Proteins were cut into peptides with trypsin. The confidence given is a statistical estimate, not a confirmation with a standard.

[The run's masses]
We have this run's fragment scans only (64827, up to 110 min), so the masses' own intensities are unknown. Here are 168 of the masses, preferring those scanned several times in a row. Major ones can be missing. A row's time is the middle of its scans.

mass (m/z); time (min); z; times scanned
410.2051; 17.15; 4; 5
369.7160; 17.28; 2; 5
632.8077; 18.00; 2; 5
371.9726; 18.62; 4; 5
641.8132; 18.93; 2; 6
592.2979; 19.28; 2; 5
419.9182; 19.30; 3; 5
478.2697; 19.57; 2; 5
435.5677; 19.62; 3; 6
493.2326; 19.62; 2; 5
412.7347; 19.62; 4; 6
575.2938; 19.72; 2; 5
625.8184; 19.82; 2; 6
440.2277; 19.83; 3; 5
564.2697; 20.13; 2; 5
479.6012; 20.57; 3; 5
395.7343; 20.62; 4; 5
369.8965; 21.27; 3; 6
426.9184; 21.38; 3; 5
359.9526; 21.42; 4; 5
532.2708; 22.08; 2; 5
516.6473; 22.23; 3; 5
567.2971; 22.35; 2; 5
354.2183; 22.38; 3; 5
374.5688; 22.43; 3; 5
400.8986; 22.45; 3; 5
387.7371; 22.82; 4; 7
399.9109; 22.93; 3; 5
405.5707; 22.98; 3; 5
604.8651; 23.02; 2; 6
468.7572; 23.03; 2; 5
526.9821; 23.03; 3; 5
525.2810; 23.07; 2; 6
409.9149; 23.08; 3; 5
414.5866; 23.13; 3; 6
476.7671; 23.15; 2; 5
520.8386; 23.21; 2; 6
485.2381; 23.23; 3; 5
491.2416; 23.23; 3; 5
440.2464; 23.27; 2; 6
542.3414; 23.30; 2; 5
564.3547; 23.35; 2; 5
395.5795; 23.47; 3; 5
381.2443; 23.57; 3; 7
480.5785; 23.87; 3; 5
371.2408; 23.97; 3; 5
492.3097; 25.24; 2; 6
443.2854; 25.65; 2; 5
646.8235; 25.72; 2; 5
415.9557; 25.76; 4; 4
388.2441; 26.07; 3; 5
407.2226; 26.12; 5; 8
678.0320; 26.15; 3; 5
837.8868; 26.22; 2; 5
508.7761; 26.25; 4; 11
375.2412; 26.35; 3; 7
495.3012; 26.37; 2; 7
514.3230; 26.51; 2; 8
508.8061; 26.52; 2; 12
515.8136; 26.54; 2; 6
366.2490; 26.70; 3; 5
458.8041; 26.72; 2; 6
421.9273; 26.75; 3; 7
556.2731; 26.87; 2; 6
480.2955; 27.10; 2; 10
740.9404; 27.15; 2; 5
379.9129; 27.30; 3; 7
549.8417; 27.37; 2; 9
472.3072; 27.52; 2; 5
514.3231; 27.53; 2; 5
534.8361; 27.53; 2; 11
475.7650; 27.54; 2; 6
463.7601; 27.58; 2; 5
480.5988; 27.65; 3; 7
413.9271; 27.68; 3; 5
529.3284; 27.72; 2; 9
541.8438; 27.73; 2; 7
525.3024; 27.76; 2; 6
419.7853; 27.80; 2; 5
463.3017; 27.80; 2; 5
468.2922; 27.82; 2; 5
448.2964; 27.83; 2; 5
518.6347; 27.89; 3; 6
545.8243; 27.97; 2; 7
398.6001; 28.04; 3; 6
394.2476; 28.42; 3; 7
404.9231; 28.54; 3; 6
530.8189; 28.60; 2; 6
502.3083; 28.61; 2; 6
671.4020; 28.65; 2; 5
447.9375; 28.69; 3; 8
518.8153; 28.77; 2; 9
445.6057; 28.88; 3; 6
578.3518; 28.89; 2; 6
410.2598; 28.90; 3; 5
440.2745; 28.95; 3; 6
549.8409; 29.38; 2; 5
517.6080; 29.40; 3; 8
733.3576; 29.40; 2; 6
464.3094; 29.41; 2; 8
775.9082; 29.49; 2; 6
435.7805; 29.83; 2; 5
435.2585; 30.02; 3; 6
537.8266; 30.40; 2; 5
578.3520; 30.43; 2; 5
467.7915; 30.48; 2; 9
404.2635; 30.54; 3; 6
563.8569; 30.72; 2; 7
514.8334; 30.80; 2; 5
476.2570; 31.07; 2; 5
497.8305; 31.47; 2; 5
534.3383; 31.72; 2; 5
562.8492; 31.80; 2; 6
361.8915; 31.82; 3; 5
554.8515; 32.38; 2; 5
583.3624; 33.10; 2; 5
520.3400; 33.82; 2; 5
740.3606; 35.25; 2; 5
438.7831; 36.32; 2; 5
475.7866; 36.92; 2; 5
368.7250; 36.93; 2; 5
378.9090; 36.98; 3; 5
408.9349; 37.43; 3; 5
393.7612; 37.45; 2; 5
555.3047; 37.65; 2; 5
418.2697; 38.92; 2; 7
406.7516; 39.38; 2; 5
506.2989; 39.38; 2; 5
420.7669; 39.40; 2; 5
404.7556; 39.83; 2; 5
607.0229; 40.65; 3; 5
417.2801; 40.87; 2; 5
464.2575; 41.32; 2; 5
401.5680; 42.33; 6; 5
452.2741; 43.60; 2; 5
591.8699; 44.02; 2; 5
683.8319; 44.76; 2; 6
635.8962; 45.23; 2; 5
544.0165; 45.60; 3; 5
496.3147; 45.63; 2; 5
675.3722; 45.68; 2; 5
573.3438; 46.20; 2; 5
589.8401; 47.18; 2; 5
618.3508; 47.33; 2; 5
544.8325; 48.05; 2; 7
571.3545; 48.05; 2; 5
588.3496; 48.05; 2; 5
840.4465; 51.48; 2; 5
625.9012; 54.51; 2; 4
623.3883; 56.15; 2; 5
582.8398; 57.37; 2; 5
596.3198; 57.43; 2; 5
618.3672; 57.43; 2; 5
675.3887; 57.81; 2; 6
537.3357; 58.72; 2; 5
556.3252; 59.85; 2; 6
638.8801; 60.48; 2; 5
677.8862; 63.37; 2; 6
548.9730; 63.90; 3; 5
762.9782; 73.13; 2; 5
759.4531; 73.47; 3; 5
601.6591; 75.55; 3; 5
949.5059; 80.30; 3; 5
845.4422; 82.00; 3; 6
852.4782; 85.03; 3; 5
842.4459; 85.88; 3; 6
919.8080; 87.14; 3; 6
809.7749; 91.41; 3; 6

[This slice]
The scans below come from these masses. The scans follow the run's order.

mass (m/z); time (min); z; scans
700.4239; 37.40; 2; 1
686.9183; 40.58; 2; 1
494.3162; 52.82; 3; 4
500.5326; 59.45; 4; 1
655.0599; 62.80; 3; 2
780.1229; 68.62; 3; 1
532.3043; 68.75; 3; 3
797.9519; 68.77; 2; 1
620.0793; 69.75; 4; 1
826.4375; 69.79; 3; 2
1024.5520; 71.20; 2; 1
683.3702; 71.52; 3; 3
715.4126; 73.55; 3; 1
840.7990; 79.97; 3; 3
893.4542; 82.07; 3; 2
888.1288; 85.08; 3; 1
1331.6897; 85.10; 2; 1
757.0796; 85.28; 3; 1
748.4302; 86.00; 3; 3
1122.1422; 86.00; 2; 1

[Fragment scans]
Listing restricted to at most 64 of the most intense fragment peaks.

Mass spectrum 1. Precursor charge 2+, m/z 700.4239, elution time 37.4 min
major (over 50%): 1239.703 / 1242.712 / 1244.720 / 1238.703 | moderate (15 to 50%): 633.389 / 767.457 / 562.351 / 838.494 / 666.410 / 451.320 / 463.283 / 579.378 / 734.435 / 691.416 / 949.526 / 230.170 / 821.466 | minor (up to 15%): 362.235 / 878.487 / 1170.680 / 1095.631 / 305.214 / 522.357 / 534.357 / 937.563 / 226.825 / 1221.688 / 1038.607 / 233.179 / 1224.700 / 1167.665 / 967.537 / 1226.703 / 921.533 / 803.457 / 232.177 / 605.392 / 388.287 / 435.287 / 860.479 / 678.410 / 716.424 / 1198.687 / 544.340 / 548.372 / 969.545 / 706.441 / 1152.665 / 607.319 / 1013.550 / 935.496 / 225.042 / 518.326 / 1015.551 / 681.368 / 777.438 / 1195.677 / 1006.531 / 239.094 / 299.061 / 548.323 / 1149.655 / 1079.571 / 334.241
Peptide: (+304.21)-GTVATSGAK(+304.21) (very high, 99%)
Peak identities:
tag ion: 305.21
a1: 334.24
b1: 362.24
a2: 435.29
y1: 451.32
b2: 463.28
y2: 522.36
a3: 534.36
b3-H2O: 544.34
b3: 562.35
y3: 579.38
a4: 605.39
b4: 633.39
y4: 666.41
precursor-H2O^2: 691.42
a5: 706.44
b5-H2O: 716.42
b5: 734.44
y5: 767.46
b6-H2O: 803.46
b6: 821.47
y6: 838.49
b7-H2O: 860.48
b7: 878.49
a8: 921.53
y7: 937.56
b8: 949.53
y8: 1038.61

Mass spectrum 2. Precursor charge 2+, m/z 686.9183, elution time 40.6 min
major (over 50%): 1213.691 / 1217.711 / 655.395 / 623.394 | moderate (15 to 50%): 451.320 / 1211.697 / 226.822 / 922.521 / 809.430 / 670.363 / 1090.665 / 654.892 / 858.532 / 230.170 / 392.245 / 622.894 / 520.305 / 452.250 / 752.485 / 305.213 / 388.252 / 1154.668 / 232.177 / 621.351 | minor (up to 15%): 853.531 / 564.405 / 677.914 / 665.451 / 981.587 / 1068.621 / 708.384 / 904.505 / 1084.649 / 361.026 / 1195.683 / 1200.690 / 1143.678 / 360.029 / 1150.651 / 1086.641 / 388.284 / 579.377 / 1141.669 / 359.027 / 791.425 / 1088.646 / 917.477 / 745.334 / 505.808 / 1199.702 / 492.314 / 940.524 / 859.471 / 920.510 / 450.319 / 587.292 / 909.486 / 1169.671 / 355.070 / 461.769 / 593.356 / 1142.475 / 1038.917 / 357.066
Peptide: (+304.21)-SQTSTLK(+304.21) (very high, 99%)
Peak identities:
tag ion: 305.21
b1: 392.25
y1: 451.32
a2: 492.31
b2: 520.31
y2: 564.41
a3: 593.36
b3: 621.35
y3: 665.45
precursor-H2O^2: 677.91
b4: 708.38
y4: 752.49
b5-H2O: 791.43
b5: 809.43
y5: 853.53
b6-H2O: 904.51
b6: 922.52
y6: 981.59

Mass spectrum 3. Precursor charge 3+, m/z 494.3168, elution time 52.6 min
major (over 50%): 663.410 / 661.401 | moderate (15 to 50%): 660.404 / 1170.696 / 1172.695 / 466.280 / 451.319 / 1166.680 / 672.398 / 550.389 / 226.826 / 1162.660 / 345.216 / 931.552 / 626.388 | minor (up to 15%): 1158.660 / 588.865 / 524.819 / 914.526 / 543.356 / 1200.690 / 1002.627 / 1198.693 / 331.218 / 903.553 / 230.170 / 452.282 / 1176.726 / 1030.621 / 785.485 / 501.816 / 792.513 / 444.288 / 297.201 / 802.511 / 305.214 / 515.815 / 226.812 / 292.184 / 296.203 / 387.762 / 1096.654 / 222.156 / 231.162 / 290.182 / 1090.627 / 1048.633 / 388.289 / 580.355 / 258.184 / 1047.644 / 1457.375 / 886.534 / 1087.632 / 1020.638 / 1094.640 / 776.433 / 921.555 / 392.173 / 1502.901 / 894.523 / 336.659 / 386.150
Peptide: (+304.21)-RVEIEVK(+304.21) (very high, 99%)
Peak identities:
b1^2: 231.16
tag ion: 305.21
b3^2: 345.22
y1: 451.32
y5-H2O^2: 452.28
b5^2: 466.28
y6-H2O^2: 501.82
b6^2: 515.82
b2-NH3: 543.36
y2: 550.39
b3-NH3: 672.40
b4-NH3: 785.49
y4: 792.51
b4: 802.51
y5-H2O: 903.55
b5-NH3: 914.53
y5: 921.56
b5: 931.55
a6: 1002.63
b6: 1030.62

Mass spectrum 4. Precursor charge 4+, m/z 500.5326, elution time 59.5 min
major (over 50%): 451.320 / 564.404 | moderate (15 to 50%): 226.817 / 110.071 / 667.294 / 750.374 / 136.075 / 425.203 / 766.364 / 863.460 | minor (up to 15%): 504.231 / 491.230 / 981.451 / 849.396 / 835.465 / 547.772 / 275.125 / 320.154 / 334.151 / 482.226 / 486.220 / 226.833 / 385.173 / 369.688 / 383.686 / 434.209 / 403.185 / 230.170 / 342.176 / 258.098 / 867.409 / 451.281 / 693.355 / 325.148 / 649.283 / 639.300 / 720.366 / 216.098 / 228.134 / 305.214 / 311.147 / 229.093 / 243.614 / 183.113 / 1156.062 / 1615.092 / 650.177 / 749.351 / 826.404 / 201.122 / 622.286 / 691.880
Peptide: HHQTYVTNLNNLIK(+304.21) (very high, 99%)
Peak identities:
immonium H: 110.07
immonium Y: 136.08
internal VT-H2O: 183.11
internal VT: 201.12
internal TN: 216.10
internal NL: 228.13
internal NN: 229.09
b4-H2O^2: 243.61
b2: 275.13
tag ion: 305.21
b5-H2O^2: 325.15
b5^2: 334.15
internal NLN: 342.18
b6^2: 383.69
b3-H2O: 385.17
b3: 403.19
b7-H2O^2: 425.20
b7^2: 434.21
y1: 451.32
b8-H2O^2: 482.23
b4-H2O: 486.22
b8^2: 491.23
b4: 504.23
b9^2: 547.77
y2: 564.40
a5: 639.30
b5-H2O: 649.28
b5: 667.29
b6: 766.36
b7-H2O: 849.40
b7: 867.41
b8: 981.45

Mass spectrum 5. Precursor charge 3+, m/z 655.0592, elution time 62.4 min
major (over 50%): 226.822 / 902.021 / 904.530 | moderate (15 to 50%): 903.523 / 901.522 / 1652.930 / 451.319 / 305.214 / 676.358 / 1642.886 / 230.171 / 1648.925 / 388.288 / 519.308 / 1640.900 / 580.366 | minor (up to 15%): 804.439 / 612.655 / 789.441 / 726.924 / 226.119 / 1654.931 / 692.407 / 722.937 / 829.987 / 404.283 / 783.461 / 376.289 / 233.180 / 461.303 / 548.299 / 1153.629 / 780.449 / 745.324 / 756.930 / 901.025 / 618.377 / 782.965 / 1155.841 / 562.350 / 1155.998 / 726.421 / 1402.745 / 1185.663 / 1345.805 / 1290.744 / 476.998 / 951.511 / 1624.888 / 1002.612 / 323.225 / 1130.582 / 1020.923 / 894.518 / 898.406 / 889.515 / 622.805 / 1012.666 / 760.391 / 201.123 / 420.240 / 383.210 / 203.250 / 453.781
Peptide: (+304.21)-VDVGEFK(+304.21)EK(+304.21) (very high, 99%)
Peak identities:
tag ion: 305.21
a1: 376.29
b1: 404.28
y1: 451.32
b2: 519.31
y2-H2O: 562.35
y2: 580.37
b3: 618.38
b7^2: 692.41
y7^2: 722.94
b8^2: 756.93
y8^2: 780.45
b5: 804.44
b6: 951.51
y3: 1012.67
y6: 1345.81

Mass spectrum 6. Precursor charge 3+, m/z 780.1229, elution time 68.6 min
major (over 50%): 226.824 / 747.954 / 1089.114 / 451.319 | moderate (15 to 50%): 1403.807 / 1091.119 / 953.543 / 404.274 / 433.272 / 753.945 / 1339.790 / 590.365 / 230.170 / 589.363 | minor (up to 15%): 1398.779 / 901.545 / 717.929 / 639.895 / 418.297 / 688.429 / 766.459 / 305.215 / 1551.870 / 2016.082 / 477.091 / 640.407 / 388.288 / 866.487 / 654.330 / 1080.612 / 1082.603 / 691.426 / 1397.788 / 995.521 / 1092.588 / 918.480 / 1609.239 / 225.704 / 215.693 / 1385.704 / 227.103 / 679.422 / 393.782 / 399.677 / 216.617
Peptide: (+304.21)-QGVVVNIEATTDSIRK(+304.21) (high, 90%)
Peak identities:
tag ion: 305.22
y4^2: 404.27
b1: 433.27
y1: 451.32
b3: 589.36
b4: 688.43
y13-H2O^2: 866.49
b6: 901.55
y15^2: 953.54
b11-H2O: 1398.78
y11: 1551.87

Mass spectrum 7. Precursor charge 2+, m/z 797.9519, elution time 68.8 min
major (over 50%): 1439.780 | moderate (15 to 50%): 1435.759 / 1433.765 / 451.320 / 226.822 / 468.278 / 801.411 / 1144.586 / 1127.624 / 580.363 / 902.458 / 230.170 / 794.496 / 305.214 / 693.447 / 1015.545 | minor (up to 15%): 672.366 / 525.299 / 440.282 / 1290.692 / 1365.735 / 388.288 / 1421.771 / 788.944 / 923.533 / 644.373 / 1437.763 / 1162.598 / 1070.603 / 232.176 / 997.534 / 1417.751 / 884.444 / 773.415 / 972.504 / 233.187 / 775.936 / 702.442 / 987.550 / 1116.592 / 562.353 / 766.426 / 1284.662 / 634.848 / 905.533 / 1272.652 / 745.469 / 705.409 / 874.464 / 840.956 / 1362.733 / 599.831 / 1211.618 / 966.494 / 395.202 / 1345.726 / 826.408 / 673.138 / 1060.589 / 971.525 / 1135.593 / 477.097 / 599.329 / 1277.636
Peptide: (+304.21)-YGFETLEK(+304.21) (very high, 99%)
Peak identities:
tag ion: 305.21
a1: 440.28
y1: 451.32
b1: 468.28
b2: 525.30
y2-H2O: 562.35
y2: 580.36
a3: 644.37
b3: 672.37
y3: 693.45
a4: 773.42
precursor-H2O^2: 788.94
y4: 794.50
b4: 801.41
a5: 874.46
b5-H2O: 884.44
b5: 902.46
y5-H2O: 905.53
y5: 923.53
a6: 987.55
b6-H2O: 997.53
b6: 1015.55
y6: 1070.60
a7: 1116.59
y7: 1127.62
b7: 1144.59

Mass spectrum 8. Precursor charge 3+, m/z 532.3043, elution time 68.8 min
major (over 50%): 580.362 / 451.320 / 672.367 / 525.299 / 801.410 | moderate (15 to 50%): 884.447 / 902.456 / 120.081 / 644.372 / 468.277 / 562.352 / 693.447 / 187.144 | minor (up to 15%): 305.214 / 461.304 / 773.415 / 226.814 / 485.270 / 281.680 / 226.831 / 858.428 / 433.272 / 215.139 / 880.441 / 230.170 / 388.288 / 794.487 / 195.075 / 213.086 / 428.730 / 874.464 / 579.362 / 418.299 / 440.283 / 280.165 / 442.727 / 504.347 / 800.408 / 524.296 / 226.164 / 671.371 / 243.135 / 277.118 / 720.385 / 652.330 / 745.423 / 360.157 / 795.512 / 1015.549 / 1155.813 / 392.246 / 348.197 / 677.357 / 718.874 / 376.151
Same neutral mass as scan 7, at another charge and at about the same time. The peaks in common include scan 7's b3, b4, b5, b6, y1, y2, y3 and y4.
Peptide: (+304.21)-YGFETLEK(+304.21) (very high, 99%)
Peak identities:
immonium F: 120.08
internal TL-CO: 187.14
internal TL: 215.14
y1^2: 226.16
internal LE: 243.14
internal FE: 277.12
y2-H2O^2: 281.68
tag ion: 305.21
a1: 440.28
y1: 451.32
b1: 468.28
b2: 525.30
y2-H2O: 562.35
y2: 580.36
a3: 644.37
b3: 672.37
y3: 693.45
a4: 773.42
y4: 794.49
b4: 801.41
a5: 874.46
b5-H2O: 884.45
b5: 902.46
b6: 1015.55

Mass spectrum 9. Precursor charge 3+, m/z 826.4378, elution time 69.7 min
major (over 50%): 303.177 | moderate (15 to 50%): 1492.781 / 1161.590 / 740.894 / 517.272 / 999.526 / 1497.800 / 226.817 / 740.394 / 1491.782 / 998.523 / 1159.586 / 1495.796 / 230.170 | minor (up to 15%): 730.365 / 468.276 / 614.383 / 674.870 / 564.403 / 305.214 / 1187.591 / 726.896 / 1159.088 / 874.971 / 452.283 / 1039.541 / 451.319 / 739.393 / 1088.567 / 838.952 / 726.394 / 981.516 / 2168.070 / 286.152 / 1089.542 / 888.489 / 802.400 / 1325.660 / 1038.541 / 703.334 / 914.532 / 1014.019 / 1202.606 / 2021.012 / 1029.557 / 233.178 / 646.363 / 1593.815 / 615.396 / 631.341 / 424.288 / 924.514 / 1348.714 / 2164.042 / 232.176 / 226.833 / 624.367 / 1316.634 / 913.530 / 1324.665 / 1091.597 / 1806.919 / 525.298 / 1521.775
Peptide: (+304.21)-FYDK(+304.21)EGMPVVADVDQR (very high, 99%)
Peak identities:
y2-NH3: 286.15
y2: 303.18
tag ion: 305.21
a1: 424.29
b1: 452.28
y4: 517.27
b5^2: 646.36
b6^2: 674.87
y6: 703.33
b3: 730.37
b7^2: 740.39
b7^2 iso1: 740.89
y7: 802.40
y9: 998.52
y9 iso1: 999.53
b6: 1348.71

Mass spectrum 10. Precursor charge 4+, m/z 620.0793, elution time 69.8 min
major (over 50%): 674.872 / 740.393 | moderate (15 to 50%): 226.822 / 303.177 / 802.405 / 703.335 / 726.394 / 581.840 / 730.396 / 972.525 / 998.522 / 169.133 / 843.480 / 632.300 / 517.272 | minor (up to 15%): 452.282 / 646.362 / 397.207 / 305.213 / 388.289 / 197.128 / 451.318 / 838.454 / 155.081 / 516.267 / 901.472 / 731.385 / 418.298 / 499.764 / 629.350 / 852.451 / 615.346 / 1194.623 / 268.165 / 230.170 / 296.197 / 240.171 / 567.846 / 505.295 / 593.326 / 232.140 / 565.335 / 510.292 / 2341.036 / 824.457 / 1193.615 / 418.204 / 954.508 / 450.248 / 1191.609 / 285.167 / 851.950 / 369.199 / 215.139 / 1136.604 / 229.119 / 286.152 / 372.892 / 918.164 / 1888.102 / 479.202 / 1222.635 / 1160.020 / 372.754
The same neutral mass as scan 9, in a different charge state and at about the same time. Shared peaks include scan 9's b5^2, b6^2, b7^2, y2, y4, y6, y7 and y9.
Peptide: (+304.21)-FYDK(+304.21)EGMPVVADVDQR (very high, 99%)
Peak identities:
internal PV-CO: 169.13
internal PV: 197.13
y2-H2O: 285.17
y2-NH3: 286.15
internal PVV: 296.20
y2: 303.18
tag ion: 305.21
y3: 418.20
b1: 452.28
y9^2: 499.76
y4: 517.27
b4^2: 581.84
b2: 615.35
y5: 632.30
b5^2: 646.36
b6^2: 674.87
y6: 703.34
b7-H2O^2: 731.39
b7^2: 740.39
y7: 802.41
b9^2: 838.45
y8: 901.47
y9: 998.52

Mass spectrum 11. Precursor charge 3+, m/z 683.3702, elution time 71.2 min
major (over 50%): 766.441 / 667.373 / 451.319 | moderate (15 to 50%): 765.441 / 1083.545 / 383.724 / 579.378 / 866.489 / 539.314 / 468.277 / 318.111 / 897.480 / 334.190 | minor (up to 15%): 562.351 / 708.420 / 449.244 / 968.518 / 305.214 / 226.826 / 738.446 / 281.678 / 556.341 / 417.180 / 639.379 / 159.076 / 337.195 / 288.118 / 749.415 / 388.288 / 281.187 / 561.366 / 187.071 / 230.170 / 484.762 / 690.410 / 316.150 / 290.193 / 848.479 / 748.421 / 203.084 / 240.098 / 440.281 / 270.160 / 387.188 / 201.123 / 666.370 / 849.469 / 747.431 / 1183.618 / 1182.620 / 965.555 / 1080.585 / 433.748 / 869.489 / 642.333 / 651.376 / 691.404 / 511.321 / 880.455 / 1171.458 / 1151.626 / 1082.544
Peptide: (+304.21)-YAQVMADVTGEQK(+304.21) (very high, 99%)
Peak identities:
internal TG: 159.08
internal AD: 187.07
internal VT: 201.12
internal MA: 203.08
y2-NH3^2: 281.68
internal TGE: 288.12
y2^2: 290.19
tag ion: 305.21
internal DVT: 316.15
internal MAD: 318.11
internal ADVT: 387.19
internal VMAD: 417.18
y5^2: 433.75
a1: 440.28
y1: 451.32
b1: 468.28
a2: 511.32
b2: 539.31
y2-H2O: 561.37
y2-NH3: 562.35
y2: 579.38
a3: 639.38
b3: 667.37
y3-H2O: 690.41
y3: 708.42
a4: 738.45
y4-H2O: 747.43
b4-NH3: 749.42
y4: 765.44
b4: 766.44
y5-H2O: 848.48
y5-NH3: 849.47
y5: 866.49
a5: 869.49
b5-NH3: 880.46
b5: 897.48
y6: 965.56
b6: 968.52
y7: 1080.59
b7: 1083.55
y8: 1151.63
b8: 1182.62
b8 iso1: 1183.62

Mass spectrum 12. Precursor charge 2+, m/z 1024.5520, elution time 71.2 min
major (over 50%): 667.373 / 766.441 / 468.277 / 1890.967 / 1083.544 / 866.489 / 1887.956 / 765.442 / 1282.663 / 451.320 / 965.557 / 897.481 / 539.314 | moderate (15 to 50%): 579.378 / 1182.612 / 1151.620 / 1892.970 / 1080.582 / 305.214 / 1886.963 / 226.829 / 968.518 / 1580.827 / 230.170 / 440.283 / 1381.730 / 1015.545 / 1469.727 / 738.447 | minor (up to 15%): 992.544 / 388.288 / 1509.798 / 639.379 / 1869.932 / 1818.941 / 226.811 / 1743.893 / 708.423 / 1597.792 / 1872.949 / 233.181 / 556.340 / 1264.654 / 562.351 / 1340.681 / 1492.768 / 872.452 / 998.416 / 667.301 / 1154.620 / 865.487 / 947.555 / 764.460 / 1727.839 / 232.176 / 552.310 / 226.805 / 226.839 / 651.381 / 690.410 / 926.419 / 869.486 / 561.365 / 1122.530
The same neutral mass as scan 11, in a different charge state and at about the same time. Shared peaks include scan 11's y1, y2, y3, y4, y5, y6, y7 and y8.
Peptide: (+304.21)-YAQVMADVTGEQK(+304.21) (very high, 99%)
Peak identities:
tag ion: 305.21
a1: 440.28
y1: 451.32
b1: 468.28
b2: 539.31
y2-H2O: 561.37
y2-NH3: 562.35
y2: 579.38
a3: 639.38
b3: 667.37
y3-H2O: 690.41
y3: 708.42
a4: 738.45
y4: 765.44
b4: 766.44
y5: 866.49
a5: 869.49
b5: 897.48
y6-H2O: 947.56
y6: 965.56
b6: 968.52
precursor-H2O^2: 1015.55
y7: 1080.58
b7: 1083.54
y8: 1151.62
a8: 1154.62
b8: 1182.61
y9-H2O: 1264.65
y9: 1282.66
b10: 1340.68
y10: 1381.73
b11: 1469.73
y11-NH3: 1492.77
y11: 1509.80
y12: 1580.83
b12: 1597.79

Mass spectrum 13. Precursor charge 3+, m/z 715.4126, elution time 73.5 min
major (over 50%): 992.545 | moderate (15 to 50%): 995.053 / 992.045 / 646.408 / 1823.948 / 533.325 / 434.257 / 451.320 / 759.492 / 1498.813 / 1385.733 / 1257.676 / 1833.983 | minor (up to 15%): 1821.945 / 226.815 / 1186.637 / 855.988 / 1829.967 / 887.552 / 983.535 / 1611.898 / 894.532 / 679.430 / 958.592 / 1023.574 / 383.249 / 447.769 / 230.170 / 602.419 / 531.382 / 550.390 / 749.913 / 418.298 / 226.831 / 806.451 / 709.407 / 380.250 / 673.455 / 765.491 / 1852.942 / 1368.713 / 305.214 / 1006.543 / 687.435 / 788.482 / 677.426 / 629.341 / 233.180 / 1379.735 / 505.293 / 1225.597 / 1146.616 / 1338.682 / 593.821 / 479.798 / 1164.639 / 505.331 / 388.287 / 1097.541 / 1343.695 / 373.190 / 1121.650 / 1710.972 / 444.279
Peptide: (+304.21)-EVILQAYEEASK(+304.21)R (very high, 99%)
Peak identities:
tag ion: 305.21
y4^2: 383.25
b1: 434.26
y5^2: 447.77
a2: 505.33
b2: 533.33
y7^2: 593.82
y8^2: 629.34
b3: 646.41
y3-NH3: 677.43
precursor-H2O^3: 709.41
y10^2: 749.91
b4: 759.49
y4: 765.49
y11^2: 806.45
y12^2: 855.99
b5: 887.55
y5: 894.53
b6: 958.59
y6-NH3: 1006.54
y6: 1023.57
b7: 1121.65
y7: 1186.64
y8: 1257.68
y9-NH3: 1368.71
b9: 1379.74
y9: 1385.73
y10: 1498.81
y11: 1611.90
y12: 1710.97

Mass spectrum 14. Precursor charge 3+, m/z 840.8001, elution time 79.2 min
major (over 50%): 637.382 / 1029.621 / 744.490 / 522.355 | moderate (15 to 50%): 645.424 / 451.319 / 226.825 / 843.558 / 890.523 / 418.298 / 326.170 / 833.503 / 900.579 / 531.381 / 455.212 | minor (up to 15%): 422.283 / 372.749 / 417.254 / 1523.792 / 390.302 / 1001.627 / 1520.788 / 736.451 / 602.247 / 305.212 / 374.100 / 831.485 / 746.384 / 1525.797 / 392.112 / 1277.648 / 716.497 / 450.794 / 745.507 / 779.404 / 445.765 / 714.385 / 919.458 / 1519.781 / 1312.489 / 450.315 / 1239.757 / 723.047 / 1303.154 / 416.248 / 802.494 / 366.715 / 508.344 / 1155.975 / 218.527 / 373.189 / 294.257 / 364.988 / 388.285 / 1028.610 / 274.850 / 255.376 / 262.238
Peptide: (+304.21)-IINVVGEPIDEM(+15.99)GPVN(+0.98)AK(+304.21) (very high, 98%)
Peak identities:
tag ion: 305.21
internal PID: 326.17
internal DEM(+15.99)-H2O: 374.10
a1: 390.30
internal DEM(+15.99): 392.11
y5^2: 417.25
b1: 418.30
y6^2: 445.77
y1: 451.32
internal EPID: 455.21
y2: 522.36
b2: 531.38
internal PIDEM(+15.99): 602.25
y3: 637.38
b3: 645.42
y11-CH4SO^2: 714.39
a4: 716.50
y4: 736.45
b4: 744.49
y11^2: 746.38
y5: 833.50
b5: 843.56
y6: 890.52
b6: 900.58
a7: 1001.63
b7: 1029.62
b9: 1239.76

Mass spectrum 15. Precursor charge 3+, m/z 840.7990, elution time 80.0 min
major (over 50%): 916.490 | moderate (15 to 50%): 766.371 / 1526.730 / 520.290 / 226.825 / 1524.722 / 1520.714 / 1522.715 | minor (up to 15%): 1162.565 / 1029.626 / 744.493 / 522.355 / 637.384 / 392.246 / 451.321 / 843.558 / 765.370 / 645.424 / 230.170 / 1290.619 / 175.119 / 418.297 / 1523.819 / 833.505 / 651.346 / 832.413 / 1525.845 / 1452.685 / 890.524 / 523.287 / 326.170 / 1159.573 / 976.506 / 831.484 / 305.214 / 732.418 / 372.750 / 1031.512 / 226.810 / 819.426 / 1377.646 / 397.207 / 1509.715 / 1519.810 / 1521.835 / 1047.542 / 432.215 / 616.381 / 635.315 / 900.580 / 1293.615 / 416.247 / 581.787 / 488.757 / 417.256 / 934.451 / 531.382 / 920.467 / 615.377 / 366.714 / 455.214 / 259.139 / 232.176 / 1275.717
The same precursor as scan 14. The peaks in common include scan 14's b6, b7, y1, y2, y3, y5, y5^2 and y6.
Peptide: (+304.21)-IINVVGEPIDEM(+15.99)GPVN(+0.98)AK(+304.21) (high, 85%) or other (very low, 15%)
Peak identities:
tag ion: 305.21
y5^2: 417.26
b1: 418.30
y1: 451.32
y2: 522.36
b2: 531.38
y3: 637.38
b3: 645.42
b4: 744.49
y5: 833.51
b5: 843.56
y6: 890.52
b6: 900.58
b7: 1029.63

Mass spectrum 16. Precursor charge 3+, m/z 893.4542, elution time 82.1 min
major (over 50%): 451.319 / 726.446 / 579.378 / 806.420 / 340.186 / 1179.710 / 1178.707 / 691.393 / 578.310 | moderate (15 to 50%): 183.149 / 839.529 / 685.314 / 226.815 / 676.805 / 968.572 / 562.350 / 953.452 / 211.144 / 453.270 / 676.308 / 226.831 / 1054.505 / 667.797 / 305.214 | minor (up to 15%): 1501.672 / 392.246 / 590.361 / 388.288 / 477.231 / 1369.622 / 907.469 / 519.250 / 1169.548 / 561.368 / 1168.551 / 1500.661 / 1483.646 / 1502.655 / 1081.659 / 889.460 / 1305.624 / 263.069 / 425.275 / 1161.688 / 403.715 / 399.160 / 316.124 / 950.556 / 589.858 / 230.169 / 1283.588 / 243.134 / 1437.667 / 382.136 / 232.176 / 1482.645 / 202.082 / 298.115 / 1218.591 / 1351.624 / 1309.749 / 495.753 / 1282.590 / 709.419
Peptide: (+304.21)-SGEIDM(+15.99)TNNSMPIELFQK(+304.21) (high, 90%)
Peak identities:
internal PI-CO: 183.15
internal NS: 202.08
internal PI: 211.14
internal EI: 243.13
internal DM(+15.99): 263.07
internal NNS-H2O: 298.12
tag ion: 305.21
internal NNS: 316.12
internal PIE: 340.19
b1: 392.25
y1: 451.32
internal PIEL: 453.27
y2-H2O: 561.37
y2-NH3: 562.35
b3: 578.31
y2: 579.38
y7^2: 589.86
b4: 691.39
y3-NH3: 709.42
y3: 726.45
b5: 806.42
y4: 839.53
b6-CH4SO: 889.46
y5-H2O: 950.56
b6: 953.45
y5: 968.57
b7: 1054.51
y6: 1081.66
y7-NH3: 1161.69
b8: 1168.55
b8 iso1: 1169.55
y7: 1178.71
y7 iso1: 1179.71
b9-CH4SO: 1218.59
b9: 1282.59
b9 iso1: 1283.59
b10-CH4SO: 1305.62
y8: 1309.75
b10: 1369.62
b11-H2O: 1482.65
b11-NH3: 1483.65
b11: 1500.66
b11 iso1: 1501.67

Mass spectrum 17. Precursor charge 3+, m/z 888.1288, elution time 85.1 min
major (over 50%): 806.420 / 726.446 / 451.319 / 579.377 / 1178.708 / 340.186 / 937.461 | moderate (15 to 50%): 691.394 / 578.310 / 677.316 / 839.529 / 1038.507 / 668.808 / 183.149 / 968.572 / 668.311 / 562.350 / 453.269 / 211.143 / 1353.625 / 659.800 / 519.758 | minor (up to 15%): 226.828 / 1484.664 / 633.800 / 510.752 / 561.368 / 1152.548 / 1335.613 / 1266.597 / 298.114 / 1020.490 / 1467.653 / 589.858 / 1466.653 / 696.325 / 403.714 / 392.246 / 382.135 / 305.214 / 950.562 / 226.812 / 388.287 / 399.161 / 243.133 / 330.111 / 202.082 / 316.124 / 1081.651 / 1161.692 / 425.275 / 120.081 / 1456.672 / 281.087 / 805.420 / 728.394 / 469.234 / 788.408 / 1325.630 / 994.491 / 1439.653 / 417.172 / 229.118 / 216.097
Against scan 16, this peptide measures about 15.98 Da lighter. The peaks in common include scan 16's y1, y2, y3, y4, y5, y6, y7 and y7^2. Shifted by that mass: that scan's b6 to 937.46, b7 to 1038.51, b9 to 1266.60, b10 to 1353.63, b11 to 1484.66.
Peptide: (+304.21)-SGEIDMTNNSMPIELFQK(+304.21) (very high, 99%)
Peak identities:
immonium F: 120.08
internal PI-CO: 183.15
internal NS: 202.08
internal PI: 211.14
internal TN: 216.10
internal ID: 229.12
internal EI: 243.13
internal NNS-H2O: 298.11
tag ion: 305.21
internal NNS: 316.12
internal PIE: 340.19
b1: 392.25
internal TNNS: 417.17
y1: 451.32
internal PIEL: 453.27
y2-H2O: 561.37
y2-NH3: 562.35
b3: 578.31
y2: 579.38
y7^2: 589.86
b4: 691.39
y3: 726.45
internal PIELFQ: 728.39
b5-H2O: 788.41
b5: 806.42
y4: 839.53
b6: 937.46
y5-H2O: 950.56
y5: 968.57
b7-H2O: 1020.49
b7: 1038.51
y6: 1081.65
b8: 1152.55
y7-NH3: 1161.69
y7: 1178.71
b9: 1266.60
a10: 1325.63
b10-H2O: 1335.61
b10: 1353.63
a11: 1456.67
b11-H2O: 1466.65
b11-H2O iso1: 1467.65
b11: 1484.66

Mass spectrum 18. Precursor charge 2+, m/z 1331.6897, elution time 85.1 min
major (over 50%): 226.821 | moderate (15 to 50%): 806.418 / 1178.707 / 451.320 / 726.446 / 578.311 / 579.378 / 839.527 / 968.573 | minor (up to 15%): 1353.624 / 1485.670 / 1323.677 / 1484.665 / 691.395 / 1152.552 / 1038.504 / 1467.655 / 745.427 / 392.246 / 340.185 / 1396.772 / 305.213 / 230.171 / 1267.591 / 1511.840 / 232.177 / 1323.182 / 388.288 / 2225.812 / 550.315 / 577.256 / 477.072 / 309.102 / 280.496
The same neutral mass as scan 17, in a different charge state and at about the same time. The peaks in common include that scan's b10, b11, y1, y2, y3, y4, y5 and y7.
Peptide: (+304.21)-SGEIDMTNNSMPIELFQK(+304.21) (very high, 99%)
Peak identities:
tag ion: 305.21
internal PIE: 340.19
b1: 392.25
y1: 451.32
a3: 550.32
b3: 578.31
y2: 579.38
b4: 691.40
y3: 726.45
b5: 806.42
y4: 839.53
y5: 968.57
b7: 1038.50
b8: 1152.55
y7: 1178.71
precursor-NH3^2: 1323.18
precursor-NH3^2 iso1: 1323.68
b10: 1353.62
y9: 1396.77
b11-NH3: 1467.66
b11: 1484.67
b11 iso1: 1485.67

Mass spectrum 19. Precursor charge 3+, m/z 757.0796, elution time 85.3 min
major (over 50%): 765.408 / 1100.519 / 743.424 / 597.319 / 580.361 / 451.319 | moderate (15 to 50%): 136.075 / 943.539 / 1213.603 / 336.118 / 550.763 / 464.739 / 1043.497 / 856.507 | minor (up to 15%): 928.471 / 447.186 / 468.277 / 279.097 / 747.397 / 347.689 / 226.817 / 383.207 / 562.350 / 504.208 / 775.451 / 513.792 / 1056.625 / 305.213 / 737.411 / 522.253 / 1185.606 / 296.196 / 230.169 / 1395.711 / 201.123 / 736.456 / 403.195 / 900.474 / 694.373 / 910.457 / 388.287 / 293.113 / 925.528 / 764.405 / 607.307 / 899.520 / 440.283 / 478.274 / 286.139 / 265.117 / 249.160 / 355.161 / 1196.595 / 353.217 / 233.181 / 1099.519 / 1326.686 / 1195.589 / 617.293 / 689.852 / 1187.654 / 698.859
Peptide: (+304.21)-YEPAYDGLISLYEK(+304.21) (very high, 99%)
Peak identities:
immonium Y: 136.08
internal IS: 201.12
internal YE-CO: 265.12
internal YD: 279.10
internal DGL: 286.14
internal YE: 293.11
tag ion: 305.21
internal YDG: 336.12
a1: 440.28
internal PAYD: 447.19
y1: 451.32
b1: 468.28
internal PAYDG: 504.21
y2-H2O: 562.35
y2: 580.36
b2: 597.32
internal PAYDGL: 617.29
b3: 694.37
a4: 737.41
y3: 743.42
b4-H2O: 747.40
b4: 765.41
y4: 856.51
a5: 900.47
b5-H2O: 910.46
y5-H2O: 925.53
b5: 928.47
y5: 943.54
b6: 1043.50
y6: 1056.63
b7: 1100.52
a8: 1185.61
b8-H2O: 1195.59
b8-H2O iso1: 1196.60
b8: 1213.60
b9: 1326.69
b10-H2O: 1395.71

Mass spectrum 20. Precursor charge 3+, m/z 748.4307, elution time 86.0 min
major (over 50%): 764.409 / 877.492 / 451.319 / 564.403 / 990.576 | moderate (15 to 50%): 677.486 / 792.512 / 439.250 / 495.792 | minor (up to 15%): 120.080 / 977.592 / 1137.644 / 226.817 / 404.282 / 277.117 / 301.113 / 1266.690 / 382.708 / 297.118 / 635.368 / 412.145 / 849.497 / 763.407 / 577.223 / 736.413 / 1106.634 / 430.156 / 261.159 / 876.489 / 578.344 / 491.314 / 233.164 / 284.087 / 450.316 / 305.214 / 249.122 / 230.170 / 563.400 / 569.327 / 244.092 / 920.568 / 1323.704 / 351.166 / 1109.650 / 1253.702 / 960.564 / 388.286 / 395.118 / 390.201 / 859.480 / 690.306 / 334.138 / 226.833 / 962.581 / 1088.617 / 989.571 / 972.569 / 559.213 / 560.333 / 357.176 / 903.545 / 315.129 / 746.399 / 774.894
Peptide: (+304.21)-VSSGEILFEGQDLLK(+304.21) (very high, 99%)
Peak identities:
immonium F: 120.08
internal LF-CO: 233.16
internal QD: 244.09
internal FE-CO: 249.12
internal LF: 261.16
internal FE: 277.12
internal EGQ-H2O: 297.12
internal GQD: 301.11
tag ion: 305.21
internal EGQ: 315.13
internal FEG: 334.14
internal QDL: 357.18
internal LFE: 390.20
b1: 404.28
internal EGQD: 430.16
y1: 451.32
b2: 491.31
b3-H2O: 560.33
y2: 564.40
b3: 578.34
b4: 635.37
y3: 677.49
a5: 736.41
b5-H2O: 746.40
b5: 764.41
y4: 792.51
a6: 849.50
b6-H2O: 859.48
b6: 877.49
y5-NH3: 903.55
y5: 920.57
y6-NH3: 960.56
a7: 962.58
b7-H2O: 972.57
y6: 977.59
b7: 990.58
y7-H2O: 1088.62
y7: 1106.63
a8: 1109.65
b8: 1137.64
y8: 1253.70
b9: 1266.69
b10: 1323.70

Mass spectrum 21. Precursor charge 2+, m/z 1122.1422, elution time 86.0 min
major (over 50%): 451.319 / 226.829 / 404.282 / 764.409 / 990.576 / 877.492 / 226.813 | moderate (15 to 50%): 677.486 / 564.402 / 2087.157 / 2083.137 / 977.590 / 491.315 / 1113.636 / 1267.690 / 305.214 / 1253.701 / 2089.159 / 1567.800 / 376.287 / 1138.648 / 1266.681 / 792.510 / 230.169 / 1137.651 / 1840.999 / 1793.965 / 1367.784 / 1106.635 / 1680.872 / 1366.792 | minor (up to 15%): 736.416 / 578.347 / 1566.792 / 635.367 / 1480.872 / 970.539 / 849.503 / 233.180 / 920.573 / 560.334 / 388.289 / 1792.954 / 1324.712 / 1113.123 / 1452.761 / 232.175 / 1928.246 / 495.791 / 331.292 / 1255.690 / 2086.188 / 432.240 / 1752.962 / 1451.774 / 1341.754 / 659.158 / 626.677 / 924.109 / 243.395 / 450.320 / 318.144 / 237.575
The same neutral mass as scan 20, at another charge and at about the same time. Shared peaks include that scan's y1, y2, y3, y4, y5, y6, y7 and y8.
Peptide: (+304.21)-VSSGEILFEGQDLLK(+304.21) (very high, 99%)
Peak identities:
tag ion: 305.21
a1: 376.29
b1: 404.28
y1: 451.32
b2: 491.32
b3-H2O: 560.33
y2: 564.40
b3: 578.35
b4: 635.37
y3: 677.49
a5: 736.42
b5: 764.41
y4: 792.51
a6: 849.50
b6: 877.49
y5: 920.57
y6: 977.59
b7: 990.58
y7: 1106.64
precursor-H2O^2: 1113.12
precursor-NH3^2: 1113.64
b8: 1137.65
b8 iso1: 1138.65
y8: 1253.70
b9: 1266.68
b9 iso1: 1267.69
y9: 1366.79
y9 iso1: 1367.78
b11: 1451.77
b12: 1566.79
y13: 1752.96
b14: 1792.95

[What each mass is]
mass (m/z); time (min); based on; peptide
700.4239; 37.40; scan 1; (+304.21)-GTVATSGAK(+304.21)
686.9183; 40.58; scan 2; (+304.21)-SQTSTLK(+304.21)
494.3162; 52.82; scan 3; (+304.21)-RVEIEVK(+304.21)
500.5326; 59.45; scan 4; HHQTYVTNLNNLIK(+304.21)
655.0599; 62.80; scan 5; (+304.21)-VDVGEFK(+304.21)EK(+304.21)
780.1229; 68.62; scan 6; (+304.21)-QGVVVNIEATTDSIRK(+304.21)
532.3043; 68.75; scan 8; (+304.21)-YGFETLEK(+304.21)
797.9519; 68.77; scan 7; (+304.21)-YGFETLEK(+304.21)
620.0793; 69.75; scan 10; (+304.21)-FYDK(+304.21)EGMPVVADVDQR
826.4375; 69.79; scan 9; (+304.21)-FYDK(+304.21)EGMPVVADVDQR
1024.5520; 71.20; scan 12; (+304.21)-YAQVMADVTGEQK(+304.21)
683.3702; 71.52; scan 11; (+304.21)-YAQVMADVTGEQK(+304.21)
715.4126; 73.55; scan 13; (+304.21)-EVILQAYEEASK(+304.21)R
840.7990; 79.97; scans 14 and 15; (+304.21)-IINVVGEPIDEM(+15.99)GPVN(+0.98)AK(+304.21)
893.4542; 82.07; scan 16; (+304.21)-SGEIDM(+15.99)TNNSMPIELFQK(+304.21)
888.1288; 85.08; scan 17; (+304.21)-SGEIDMTNNSMPIELFQK(+304.21)
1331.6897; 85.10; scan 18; (+304.21)-SGEIDMTNNSMPIELFQK(+304.21)
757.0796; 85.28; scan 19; (+304.21)-YEPAYDGLISLYEK(+304.21)
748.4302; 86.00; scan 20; (+304.21)-VSSGEILFEGQDLLK(+304.21)
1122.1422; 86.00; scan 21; (+304.21)-VSSGEILFEGQDLLK(+304.21)